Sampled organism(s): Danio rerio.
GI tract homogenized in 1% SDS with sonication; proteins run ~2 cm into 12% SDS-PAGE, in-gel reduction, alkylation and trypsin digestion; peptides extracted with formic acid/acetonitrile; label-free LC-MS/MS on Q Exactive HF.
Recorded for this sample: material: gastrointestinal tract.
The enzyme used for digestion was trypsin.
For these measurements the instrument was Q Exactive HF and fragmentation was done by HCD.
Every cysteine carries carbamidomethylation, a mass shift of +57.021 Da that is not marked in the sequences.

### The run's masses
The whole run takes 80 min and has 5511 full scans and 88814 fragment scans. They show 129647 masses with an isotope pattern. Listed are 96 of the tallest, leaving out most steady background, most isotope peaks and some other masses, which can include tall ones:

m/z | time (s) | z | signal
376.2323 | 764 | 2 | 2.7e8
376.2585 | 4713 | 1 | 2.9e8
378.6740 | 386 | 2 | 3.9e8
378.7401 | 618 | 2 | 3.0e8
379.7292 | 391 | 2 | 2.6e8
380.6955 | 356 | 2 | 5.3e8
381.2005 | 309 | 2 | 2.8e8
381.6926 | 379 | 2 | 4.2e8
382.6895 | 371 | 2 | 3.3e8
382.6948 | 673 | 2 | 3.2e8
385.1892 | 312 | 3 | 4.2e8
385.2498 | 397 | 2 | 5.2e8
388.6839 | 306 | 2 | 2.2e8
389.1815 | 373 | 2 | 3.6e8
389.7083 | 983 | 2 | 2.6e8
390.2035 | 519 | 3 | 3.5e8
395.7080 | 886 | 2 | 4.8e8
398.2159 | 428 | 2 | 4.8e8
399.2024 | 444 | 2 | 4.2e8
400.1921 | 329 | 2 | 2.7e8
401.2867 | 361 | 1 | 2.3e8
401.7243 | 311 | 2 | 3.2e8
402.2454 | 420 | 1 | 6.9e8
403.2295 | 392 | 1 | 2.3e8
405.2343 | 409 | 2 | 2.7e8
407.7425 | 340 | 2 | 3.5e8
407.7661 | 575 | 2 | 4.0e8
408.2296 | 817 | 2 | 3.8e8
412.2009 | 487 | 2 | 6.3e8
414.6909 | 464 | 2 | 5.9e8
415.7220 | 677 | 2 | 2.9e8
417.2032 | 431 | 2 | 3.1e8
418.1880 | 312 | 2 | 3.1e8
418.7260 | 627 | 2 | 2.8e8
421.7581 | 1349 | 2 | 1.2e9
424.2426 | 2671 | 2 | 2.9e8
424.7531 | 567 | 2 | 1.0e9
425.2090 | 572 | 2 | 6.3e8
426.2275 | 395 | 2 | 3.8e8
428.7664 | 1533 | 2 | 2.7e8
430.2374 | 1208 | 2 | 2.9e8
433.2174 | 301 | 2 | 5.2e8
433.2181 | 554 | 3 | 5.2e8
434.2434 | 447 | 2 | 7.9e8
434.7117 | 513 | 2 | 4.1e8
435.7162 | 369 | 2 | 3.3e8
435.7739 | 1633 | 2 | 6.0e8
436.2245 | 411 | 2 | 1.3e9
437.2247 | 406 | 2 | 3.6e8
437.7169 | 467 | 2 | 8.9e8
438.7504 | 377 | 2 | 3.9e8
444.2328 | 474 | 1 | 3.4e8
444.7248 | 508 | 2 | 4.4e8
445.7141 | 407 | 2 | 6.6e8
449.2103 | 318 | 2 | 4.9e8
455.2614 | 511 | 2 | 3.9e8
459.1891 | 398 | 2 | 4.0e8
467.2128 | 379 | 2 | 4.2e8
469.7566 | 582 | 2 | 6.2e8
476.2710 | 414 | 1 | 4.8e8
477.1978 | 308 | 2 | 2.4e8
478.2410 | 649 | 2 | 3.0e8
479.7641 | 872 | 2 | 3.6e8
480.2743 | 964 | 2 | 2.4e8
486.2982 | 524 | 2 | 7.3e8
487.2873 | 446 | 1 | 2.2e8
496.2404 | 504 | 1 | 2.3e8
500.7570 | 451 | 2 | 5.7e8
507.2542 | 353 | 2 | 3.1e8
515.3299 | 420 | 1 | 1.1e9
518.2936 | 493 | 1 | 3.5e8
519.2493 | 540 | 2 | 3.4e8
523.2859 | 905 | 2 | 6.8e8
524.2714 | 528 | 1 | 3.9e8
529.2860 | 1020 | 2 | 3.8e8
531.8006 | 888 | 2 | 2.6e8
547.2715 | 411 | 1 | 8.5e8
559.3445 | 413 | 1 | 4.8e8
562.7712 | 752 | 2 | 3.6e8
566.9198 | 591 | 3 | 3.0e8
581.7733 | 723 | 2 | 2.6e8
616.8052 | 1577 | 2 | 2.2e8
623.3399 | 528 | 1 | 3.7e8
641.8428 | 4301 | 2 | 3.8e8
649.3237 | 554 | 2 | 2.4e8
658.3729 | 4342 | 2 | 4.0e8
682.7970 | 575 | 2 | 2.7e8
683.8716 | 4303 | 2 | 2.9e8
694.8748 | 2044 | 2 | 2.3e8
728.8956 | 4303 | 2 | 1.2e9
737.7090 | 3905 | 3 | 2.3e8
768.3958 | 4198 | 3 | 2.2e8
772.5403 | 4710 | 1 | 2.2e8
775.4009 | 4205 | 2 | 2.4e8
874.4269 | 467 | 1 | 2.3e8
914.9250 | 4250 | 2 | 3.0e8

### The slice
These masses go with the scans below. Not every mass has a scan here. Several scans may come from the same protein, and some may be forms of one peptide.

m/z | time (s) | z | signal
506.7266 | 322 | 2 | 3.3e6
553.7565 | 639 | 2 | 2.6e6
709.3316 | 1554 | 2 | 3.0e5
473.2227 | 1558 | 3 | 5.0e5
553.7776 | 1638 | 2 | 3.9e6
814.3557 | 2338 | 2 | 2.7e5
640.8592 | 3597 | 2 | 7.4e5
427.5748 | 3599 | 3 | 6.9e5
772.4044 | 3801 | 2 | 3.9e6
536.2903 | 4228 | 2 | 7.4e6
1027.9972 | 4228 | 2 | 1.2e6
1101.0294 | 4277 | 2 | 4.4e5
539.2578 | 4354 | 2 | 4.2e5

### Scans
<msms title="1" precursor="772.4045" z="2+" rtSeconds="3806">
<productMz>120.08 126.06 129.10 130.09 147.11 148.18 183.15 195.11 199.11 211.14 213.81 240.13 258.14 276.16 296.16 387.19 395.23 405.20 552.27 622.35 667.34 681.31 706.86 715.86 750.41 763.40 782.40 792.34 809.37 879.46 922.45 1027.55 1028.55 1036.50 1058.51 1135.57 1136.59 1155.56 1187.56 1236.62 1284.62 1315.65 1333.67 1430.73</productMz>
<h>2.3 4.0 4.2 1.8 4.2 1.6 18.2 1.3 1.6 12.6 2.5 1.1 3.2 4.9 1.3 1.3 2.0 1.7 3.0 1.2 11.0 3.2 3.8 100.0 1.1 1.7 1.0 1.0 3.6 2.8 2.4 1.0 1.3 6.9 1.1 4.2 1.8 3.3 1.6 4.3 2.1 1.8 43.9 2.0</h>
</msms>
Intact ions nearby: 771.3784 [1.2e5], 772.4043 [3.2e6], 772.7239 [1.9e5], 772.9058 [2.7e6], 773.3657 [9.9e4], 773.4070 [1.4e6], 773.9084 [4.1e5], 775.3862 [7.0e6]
Top candidate: IPPTVNLQEFEEK
Reliability: confident
Peak annotations: 147.11 y1, 276.16 y2, 405.20 y3, 552.27 y4, 681.31 y5, 809.37 y6, 922.45 y7, 1036.50 y8, 1135.57 y9, 1236.62 y10, 1333.67 y11, 667.34 y11^2+, 1430.73 y12, 715.86 y12^2+, 211.14 b2, 622.35 b6, 129.10 y1-H2O, 130.09 y1-NH3, 258.14 y2-H2O, 387.19 y3-H2O, 792.34 y6-NH3, 1315.65 y11-H2O, 706.86 y12-H2O^2+, 183.15 a2, 763.40 prec-H2O^2+, 195.11 PP internal, 199.11 PT internal, 296.16 PPT internal, 395.23 PPTV internal, 120.08 imm. F

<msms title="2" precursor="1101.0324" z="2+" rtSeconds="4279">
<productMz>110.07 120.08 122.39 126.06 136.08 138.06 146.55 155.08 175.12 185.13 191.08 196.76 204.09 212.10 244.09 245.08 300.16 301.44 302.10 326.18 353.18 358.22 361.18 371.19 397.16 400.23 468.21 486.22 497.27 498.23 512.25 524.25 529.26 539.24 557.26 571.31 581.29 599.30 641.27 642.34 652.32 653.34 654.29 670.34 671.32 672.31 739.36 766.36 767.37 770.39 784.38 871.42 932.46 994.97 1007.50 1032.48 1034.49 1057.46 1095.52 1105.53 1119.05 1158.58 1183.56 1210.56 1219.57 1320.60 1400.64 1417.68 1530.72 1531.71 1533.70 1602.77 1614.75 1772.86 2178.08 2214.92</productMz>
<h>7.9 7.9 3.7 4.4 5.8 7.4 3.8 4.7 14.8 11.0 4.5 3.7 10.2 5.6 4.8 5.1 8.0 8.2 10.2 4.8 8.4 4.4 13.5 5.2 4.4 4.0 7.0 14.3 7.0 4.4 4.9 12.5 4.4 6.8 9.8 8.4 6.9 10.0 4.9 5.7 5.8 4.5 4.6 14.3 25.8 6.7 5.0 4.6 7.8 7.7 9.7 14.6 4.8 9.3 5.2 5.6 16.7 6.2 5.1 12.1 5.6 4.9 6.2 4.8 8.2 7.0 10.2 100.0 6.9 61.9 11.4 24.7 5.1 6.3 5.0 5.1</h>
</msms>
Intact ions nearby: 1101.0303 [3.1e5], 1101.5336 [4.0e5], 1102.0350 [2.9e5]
Top candidate: ALDEGLANPTNAYTVFYGER
Reliability: confident
Peak annotations: 175.12 y1, 361.18 y3, 524.25 y4, 671.32 y5, 770.39 y6, 871.42 y7, 1034.49 y8, 1105.53 y9, 1219.57 y10, 1320.60 y11, 1417.68 y12, 1531.71 y13, 766.36 y13^2+, 1602.77 y14, 1772.86 y16, 185.13 b2, 300.16 b3, 486.22 b5, 599.30 b6, 670.34 b7, 784.38 b8, 1530.72 b15, 654.29 y5-NH3, 1400.64 y12-NH3, 468.21 b5-H2O, 581.29 b6-H2O, 652.32 b7-H2O, 767.37 b8-NH3, 571.31 a6, 212.10 NP internal, 245.08 DE internal, 302.10 DEG internal, 371.19 EGLA internal, 120.08 imm. F, 136.08 imm. Y

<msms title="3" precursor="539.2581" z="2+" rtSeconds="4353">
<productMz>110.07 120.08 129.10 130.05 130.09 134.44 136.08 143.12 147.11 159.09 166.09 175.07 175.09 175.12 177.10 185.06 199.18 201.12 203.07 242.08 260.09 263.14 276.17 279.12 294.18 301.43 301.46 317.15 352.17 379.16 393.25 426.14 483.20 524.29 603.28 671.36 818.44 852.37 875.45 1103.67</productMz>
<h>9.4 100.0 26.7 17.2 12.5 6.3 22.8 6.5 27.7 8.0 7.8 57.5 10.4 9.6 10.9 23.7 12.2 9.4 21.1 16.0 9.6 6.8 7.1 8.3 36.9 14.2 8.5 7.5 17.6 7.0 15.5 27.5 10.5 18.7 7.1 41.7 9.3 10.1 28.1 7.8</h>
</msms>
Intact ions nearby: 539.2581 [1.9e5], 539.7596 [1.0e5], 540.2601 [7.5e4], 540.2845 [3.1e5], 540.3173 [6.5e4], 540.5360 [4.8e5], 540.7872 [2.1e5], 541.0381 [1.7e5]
Top candidate: DSGFFMVFK
Reliability: confident
Peak annotations: 147.11 y1, 294.18 y2, 393.25 y3, 524.29 y4, 671.36 y5, 818.44 y6, 875.45 y7, 203.07 b2, 260.09 b3, 129.10 y1-H2O, 130.09 y1-NH3, 276.17 y2-H2O, 185.06 b2-H2O, 242.08 b3-H2O, 175.07 a2, 279.12 FM internal, 352.17 GFF internal, 483.20 GFFM internal, 120.08 imm. F

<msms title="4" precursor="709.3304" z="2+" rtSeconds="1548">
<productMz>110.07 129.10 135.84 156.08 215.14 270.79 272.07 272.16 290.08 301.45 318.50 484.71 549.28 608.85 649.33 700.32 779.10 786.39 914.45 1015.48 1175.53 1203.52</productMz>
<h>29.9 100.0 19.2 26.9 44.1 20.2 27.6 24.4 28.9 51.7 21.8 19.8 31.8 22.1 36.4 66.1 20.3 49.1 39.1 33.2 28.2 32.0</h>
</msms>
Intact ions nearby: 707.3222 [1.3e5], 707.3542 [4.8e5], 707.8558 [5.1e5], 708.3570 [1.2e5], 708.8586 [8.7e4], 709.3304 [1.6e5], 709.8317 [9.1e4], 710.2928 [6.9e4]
Top candidate: ECLTQHYRDPV
Reliability: confident
Peak annotations: 215.14 y2, 649.33 y5, 786.39 y6, 914.45 y7, 290.08 b2, 1203.52 b9, 272.07 b2-H2O, 1175.53 a9, 700.32 prec-H2O^2+, 110.07 imm. H

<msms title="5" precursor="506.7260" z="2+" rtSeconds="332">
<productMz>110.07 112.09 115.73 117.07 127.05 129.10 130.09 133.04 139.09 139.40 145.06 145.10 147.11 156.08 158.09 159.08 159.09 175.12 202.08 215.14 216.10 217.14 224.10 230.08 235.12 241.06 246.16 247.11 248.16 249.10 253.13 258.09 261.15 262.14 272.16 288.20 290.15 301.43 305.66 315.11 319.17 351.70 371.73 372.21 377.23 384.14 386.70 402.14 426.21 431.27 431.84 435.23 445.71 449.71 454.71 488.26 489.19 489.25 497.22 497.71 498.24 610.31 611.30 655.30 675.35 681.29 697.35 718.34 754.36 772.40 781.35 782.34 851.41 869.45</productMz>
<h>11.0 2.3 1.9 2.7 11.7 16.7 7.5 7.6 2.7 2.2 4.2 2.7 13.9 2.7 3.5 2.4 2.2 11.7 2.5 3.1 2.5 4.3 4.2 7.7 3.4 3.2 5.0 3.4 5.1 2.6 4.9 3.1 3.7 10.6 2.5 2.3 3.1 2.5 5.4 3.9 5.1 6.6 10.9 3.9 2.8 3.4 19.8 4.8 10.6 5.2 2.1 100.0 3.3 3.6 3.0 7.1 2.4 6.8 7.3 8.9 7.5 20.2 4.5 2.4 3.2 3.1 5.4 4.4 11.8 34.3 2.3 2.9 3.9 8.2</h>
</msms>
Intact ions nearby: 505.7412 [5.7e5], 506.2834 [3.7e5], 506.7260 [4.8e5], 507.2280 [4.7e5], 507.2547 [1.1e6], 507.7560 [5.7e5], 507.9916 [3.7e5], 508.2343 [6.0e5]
Top candidate: CPGSPGHGSR isolated at M+1
Reliability: confident
Peak annotations: 175.12 y1, 319.17 y3, 610.31 y6, 305.66 y6^2+, 697.35 y7, 754.36 y8, 851.41 y9, 426.21 y9^2+, 258.09 b2, 315.11 b3, 402.14 b4, 158.09 y1-NH3, 384.14 b4-H2O, 133.04 a1, 497.22 prec-H2O^2+, 497.71 prec-NH3^2+, 110.07 imm. H, 112.09 imm. R-NH3

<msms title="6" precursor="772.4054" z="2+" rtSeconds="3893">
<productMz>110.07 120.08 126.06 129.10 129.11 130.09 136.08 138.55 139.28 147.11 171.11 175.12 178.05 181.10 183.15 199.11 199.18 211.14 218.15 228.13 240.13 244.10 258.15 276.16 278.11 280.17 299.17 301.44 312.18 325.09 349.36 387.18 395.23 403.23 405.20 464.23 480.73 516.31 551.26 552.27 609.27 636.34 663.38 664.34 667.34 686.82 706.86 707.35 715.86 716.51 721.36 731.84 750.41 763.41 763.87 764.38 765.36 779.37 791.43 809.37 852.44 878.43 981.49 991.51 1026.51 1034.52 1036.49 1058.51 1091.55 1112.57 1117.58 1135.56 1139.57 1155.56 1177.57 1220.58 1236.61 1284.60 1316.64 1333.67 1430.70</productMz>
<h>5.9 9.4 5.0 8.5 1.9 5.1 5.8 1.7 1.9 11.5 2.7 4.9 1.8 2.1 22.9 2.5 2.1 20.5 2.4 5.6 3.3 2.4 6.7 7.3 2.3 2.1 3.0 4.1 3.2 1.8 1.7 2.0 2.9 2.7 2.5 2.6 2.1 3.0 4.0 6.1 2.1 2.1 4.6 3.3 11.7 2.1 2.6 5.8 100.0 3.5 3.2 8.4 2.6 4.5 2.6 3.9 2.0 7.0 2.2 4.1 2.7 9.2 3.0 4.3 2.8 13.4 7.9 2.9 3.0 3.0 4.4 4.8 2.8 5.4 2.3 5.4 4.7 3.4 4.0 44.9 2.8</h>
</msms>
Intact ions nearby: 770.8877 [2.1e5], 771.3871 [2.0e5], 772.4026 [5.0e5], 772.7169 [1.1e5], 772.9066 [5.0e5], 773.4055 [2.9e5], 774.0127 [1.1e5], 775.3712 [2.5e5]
Same precursor as scan 1. The peaks in common include scan 1's y4, y6, y8, y9, y10, y11, y11^2+ and y12^2+.
Top candidate: IPPTVNLQEFEEK
Reliability: confident
Peak annotations: 147.11 y1, 276.16 y2, 405.20 y3, 552.27 y4, 809.37 y6, 1036.49 y8, 1135.56 y9, 1236.61 y10, 1333.67 y11, 667.34 y11^2+, 715.86 y12^2+, 211.14 b2, 129.10 y1-H2O, 130.09 y1-NH3, 258.15 y2-H2O, 1316.64 y11-NH3, 706.86 y12-H2O^2+, 707.35 y12-NH3^2+, 183.15 a2, 763.41 prec-H2O^2+, 171.11 PT-CO internal, 181.10 PT-H2O internal, 199.11 PT internal, 228.13 NL internal, 120.08 imm. F

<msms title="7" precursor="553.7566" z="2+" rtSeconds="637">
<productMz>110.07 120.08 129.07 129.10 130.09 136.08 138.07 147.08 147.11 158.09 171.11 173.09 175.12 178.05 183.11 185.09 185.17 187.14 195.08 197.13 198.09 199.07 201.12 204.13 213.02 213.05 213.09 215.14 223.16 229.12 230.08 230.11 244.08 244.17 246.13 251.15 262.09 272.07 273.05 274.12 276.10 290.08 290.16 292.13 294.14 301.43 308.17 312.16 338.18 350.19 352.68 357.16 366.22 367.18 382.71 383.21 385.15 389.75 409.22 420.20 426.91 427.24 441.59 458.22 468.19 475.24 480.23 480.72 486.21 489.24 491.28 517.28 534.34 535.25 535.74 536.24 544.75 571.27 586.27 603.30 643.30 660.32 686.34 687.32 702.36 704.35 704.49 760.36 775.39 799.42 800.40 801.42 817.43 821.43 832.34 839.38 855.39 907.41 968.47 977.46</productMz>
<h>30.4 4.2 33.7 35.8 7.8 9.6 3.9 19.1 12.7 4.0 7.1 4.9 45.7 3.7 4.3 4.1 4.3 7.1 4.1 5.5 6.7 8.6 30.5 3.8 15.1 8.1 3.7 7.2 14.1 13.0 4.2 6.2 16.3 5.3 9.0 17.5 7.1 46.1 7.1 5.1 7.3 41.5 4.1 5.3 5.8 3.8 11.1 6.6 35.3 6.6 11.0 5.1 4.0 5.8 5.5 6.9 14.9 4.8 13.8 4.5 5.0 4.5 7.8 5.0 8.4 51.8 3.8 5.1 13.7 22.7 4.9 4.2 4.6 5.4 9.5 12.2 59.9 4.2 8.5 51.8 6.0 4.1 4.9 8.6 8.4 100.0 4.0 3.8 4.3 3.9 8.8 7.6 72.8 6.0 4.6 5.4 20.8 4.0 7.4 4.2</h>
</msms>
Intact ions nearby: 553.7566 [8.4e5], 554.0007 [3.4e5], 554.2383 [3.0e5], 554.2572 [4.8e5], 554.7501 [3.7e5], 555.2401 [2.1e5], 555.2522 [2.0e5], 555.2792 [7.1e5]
Relative to scan 4, this peptide measures about 311.15 Da lighter. Shared peaks include scan 4's b2. Shifted by that mass: that scan's y5 to 338.18 (y2 here), y6 to 475.24 (y3 here), y7 to 603.30 (y4 here).
Top candidate: ECLTQHYR
Reliability: confident
Peak annotations: 175.12 y1, 338.18 y2, 475.24 y3, 603.30 y4, 704.35 y5, 352.68 y5^2+, 817.43 y6, 409.22 y6^2+, 977.46 y7, 489.24 y7^2+, 290.08 b2, 158.09 y1-NH3, 458.22 y3-NH3, 586.27 y4-NH3, 686.34 y5-H2O, 687.32 y5-NH3, 799.42 y6-H2O, 480.23 y7-H2O^2+, 480.72 y7-NH3^2+, 272.07 b2-H2O, 385.15 b3-H2O, 486.21 b4-H2O, 262.09 a2, 544.75 prec-H2O^2+, 187.14 LT-CO internal, 197.13 LT-H2O internal, 215.14 LT internal, 230.11 TQ internal, 246.13 CL-CO internal, 274.12 CL internal, 367.18 TQH internal, 110.07 imm. H, 136.08 imm. Y

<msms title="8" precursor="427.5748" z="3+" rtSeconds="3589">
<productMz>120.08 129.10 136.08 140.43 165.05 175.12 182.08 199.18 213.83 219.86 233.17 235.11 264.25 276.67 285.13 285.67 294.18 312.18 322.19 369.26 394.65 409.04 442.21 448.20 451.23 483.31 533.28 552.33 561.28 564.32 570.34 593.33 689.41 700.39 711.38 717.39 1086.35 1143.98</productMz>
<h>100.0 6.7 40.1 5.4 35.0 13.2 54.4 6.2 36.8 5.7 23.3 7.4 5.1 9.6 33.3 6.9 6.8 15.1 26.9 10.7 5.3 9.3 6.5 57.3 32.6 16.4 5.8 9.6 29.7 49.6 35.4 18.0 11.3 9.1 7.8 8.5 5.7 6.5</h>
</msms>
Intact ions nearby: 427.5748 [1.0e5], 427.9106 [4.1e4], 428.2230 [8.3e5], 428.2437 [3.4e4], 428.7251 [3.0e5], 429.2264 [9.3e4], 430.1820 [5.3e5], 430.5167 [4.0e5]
Top candidate: RVINSFLEFR
Reliability: confident
Peak annotations: 175.12 y1, 322.19 y2, 451.23 y3, 564.32 y4, 711.38 y5, 369.26 b3, 483.31 b4, 570.34 b5, 285.67 b5^2+, 717.39 b6, 552.33 b5-H2O, 276.67 b5-H2O^2+, 700.39 b6-NH3, 689.41 a6, 235.11 SF internal, 120.08 imm. F

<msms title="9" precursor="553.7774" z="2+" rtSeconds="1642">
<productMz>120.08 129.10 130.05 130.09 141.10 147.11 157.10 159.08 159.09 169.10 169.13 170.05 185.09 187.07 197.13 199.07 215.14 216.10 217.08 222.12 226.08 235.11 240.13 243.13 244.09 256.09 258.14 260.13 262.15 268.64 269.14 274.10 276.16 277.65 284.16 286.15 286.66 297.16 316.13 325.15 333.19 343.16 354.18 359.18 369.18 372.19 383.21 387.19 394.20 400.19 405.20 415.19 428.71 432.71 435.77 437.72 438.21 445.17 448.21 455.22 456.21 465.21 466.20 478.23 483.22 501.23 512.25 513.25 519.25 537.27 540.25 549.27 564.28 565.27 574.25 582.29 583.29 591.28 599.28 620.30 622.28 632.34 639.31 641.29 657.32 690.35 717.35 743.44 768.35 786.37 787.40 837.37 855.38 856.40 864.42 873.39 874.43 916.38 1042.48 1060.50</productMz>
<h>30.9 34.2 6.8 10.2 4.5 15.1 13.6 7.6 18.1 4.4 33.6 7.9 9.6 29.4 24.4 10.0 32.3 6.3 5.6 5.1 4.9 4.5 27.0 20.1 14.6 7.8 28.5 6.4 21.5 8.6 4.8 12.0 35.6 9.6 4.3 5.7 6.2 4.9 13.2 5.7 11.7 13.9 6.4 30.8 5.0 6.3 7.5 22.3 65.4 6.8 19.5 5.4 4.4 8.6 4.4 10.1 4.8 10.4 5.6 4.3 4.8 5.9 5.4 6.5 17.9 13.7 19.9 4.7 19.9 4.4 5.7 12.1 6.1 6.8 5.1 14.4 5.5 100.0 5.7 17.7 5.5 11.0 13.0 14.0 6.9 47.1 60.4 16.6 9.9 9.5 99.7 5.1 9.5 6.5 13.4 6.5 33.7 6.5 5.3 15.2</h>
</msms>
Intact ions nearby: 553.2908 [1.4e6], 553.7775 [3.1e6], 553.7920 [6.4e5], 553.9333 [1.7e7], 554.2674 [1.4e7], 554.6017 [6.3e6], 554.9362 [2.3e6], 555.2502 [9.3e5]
Top candidate: EIFPAATDSR
Reliability: confident
Peak annotations: 262.15 y2, 478.23 y4, 549.27 y5, 620.30 y6, 717.35 y7, 359.18 y7^2+, 864.42 y8, 432.71 y8^2+, 243.13 b2, 372.19 b3-H2O, 215.14 a2, 120.08 imm. F
Apparently also in the isolation window: EKNEVGESPVWEEK (3+), giving 147.11 y1, 258.14 b2, 276.16 y2, 405.20 y3, 501.23 b4, 591.28 y4, 690.35 y5, 786.37 b7, 787.40 y6, 873.39 b8, 874.43 y7, 1060.50 y9

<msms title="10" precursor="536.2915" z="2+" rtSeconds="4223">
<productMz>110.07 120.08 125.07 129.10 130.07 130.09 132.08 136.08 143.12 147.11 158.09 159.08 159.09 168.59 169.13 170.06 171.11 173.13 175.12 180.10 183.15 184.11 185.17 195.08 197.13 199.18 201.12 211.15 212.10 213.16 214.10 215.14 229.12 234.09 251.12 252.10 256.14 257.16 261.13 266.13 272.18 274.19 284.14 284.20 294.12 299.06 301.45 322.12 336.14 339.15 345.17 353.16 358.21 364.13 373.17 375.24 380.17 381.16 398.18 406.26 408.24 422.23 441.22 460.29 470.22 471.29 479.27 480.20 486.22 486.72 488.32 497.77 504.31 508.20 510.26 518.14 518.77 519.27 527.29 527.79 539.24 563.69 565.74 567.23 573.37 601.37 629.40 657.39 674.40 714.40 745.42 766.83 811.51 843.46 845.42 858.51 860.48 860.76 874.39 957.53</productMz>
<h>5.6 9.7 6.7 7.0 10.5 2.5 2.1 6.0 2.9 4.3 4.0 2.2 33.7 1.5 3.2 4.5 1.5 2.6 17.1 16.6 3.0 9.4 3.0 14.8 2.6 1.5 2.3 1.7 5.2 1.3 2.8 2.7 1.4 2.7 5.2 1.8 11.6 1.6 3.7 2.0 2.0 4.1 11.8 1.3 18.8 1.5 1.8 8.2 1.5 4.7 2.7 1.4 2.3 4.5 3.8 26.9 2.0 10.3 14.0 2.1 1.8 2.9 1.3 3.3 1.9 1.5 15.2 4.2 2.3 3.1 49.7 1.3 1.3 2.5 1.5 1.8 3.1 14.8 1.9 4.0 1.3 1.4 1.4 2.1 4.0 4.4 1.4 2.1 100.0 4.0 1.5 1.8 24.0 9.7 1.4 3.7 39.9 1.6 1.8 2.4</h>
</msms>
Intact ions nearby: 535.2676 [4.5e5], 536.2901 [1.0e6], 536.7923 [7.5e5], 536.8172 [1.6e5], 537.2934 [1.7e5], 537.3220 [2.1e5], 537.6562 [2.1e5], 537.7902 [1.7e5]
Top candidate: NPWWITVR
Reliability: confident
Peak annotations: 175.12 y1, 274.19 y2, 375.24 y3, 488.32 y4, 674.40 y5, 860.48 y6, 957.53 y7, 479.27 y7^2+, 212.10 b2, 398.18 b3, 158.09 y1-NH3, 257.16 y2-NH3, 358.21 y3-NH3, 471.29 y4-NH3, 843.46 y6-NH3, 422.23 y6-NH3^2+, 195.08 b2-NH3, 380.17 b3-H2O, 381.16 b3-NH3, 567.23 b4-NH3, 184.11 a2, 527.29 prec-H2O^2+, 173.13 TV-CO internal, 197.13 IT-H2O internal, 201.12 TV internal, 215.14 IT internal, 256.14 PW-CO internal, 284.14 PW internal, 345.17 WW-CO internal, 373.17 WW internal, 470.22 PWW internal, 159.09 imm. W

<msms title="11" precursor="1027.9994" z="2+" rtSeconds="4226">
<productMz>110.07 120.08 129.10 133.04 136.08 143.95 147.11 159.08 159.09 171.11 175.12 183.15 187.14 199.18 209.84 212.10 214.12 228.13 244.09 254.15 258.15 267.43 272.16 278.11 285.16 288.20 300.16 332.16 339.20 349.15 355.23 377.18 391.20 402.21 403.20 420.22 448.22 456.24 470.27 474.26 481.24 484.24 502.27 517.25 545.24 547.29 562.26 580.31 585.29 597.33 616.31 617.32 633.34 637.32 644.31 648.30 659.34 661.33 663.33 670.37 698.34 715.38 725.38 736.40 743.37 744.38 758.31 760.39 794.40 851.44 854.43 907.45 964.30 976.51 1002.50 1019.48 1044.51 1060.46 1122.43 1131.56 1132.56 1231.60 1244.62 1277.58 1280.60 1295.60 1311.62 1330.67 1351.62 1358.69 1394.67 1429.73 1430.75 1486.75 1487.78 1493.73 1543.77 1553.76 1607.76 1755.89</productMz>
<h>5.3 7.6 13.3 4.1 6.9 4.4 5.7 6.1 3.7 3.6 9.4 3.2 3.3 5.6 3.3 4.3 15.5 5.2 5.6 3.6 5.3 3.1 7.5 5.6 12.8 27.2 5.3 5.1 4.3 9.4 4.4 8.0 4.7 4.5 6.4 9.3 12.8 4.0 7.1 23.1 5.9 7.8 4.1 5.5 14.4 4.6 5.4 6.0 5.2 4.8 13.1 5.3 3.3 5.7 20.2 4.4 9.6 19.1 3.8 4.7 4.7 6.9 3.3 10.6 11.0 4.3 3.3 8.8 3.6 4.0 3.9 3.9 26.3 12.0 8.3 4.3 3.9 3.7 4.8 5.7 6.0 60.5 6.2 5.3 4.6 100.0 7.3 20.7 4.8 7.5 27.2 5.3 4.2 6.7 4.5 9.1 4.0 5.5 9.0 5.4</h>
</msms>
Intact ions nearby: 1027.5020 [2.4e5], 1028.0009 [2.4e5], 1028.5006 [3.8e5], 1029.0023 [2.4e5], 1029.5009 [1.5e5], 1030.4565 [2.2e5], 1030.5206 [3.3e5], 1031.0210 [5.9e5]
Top candidate: GGVAYNVVPAEM[Oxidation]DVSFDLR
Reliability: confident
Peak annotations: 175.12 y1, 288.20 y2, 637.32 y5, 736.40 y6, 851.44 y7, 1295.60 y11, 648.30 y11^2+, 1394.67 y12, 1493.73 y13, 1607.76 y14, 214.12 b3, 285.16 b4, 448.22 b5, 562.26 b6, 661.33 b7, 760.39 b8, 1231.60 y11-CH4SO, 1277.58 y11-H2O, 1330.67 y12-CH4SO, 1543.77 y14-CH4SO, 545.24 b6-NH3, 644.31 b7-NH3, 743.37 b8-NH3, 420.22 a5, 633.34 a7, 1019.48 prec-NH3^2+, 228.13 GVA internal, 349.15 AYN internal, 377.18 YNV internal, 391.20 GVAY internal, 120.08 imm. F, 136.08 imm. Y

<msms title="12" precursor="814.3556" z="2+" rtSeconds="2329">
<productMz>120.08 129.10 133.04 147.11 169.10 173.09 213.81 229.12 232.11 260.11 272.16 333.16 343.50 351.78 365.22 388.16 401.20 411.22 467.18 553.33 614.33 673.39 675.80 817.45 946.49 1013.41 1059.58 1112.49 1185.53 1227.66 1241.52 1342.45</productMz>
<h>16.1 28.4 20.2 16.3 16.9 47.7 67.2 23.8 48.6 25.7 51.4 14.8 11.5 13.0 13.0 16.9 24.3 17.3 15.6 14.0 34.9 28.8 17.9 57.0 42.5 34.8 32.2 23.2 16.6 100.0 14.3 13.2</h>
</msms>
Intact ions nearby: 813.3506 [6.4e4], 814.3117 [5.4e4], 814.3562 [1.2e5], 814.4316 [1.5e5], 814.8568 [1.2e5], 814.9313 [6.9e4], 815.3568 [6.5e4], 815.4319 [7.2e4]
Top candidate: CVQQVDAFNVCCK
Reliability: confident
Peak annotations: 147.11 y1, 467.18 y3, 1013.41 y8, 1112.49 y9, 260.11 b2, 388.16 b3, 129.10 y1-H2O, 675.80 y11-H2O^2+, 133.04 a1, 232.11 a2, 333.16 AFN internal, 120.08 imm. F
Apparently also in the isolation window: TAVEPALEGSPTAGSLK (2+), giving 173.09 b2, 272.16 b3, 401.20 b4, 673.39 y7, 946.49 y10, 1227.66 y13

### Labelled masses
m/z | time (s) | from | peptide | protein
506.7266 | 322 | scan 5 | CPGSPGHGSR isolated at M+1 | acy1
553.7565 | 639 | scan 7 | ECLTQHYR | cmc1
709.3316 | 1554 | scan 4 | ECLTQHYRDPV | cmc1
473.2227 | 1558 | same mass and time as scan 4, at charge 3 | ECLTQHYRDPV | cmc1
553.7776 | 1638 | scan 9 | EIFPAATDSR | acy1
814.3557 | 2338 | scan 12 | CVQQVDAFNVCCK | cmc1
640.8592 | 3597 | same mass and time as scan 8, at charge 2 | RVINSFLEFR | acy1
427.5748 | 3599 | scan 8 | RVINSFLEFR | acy1
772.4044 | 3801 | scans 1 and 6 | IPPTVNLQEFEEK | acy1
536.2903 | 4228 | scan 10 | NPWWITVR | acy1
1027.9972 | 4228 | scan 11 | GGVAYNVVPAEM[Oxidation]DVSFDLR | acy1
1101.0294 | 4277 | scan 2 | ALDEGLANPTNAYTVFYGER | acy1
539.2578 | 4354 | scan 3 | DSGFFMVFK | cmc1

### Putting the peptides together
- Scans 1, 2, 5, 6, 8, 9, 10 and 11: 7 peptides of Aminoacylase-1 isoform X1 (acy1, A0AC58IDX9). These scans cover residues 191-228, 240-249, 277-308 and 360-369 of its 427 residues.
- Scans 3, 4, 7 and 12: 4 peptides of COX assembly mitochondrial protein (cmc1, A0A2R8Q586). These scans cover residues 32-53 and 63-73 of its 107 residues.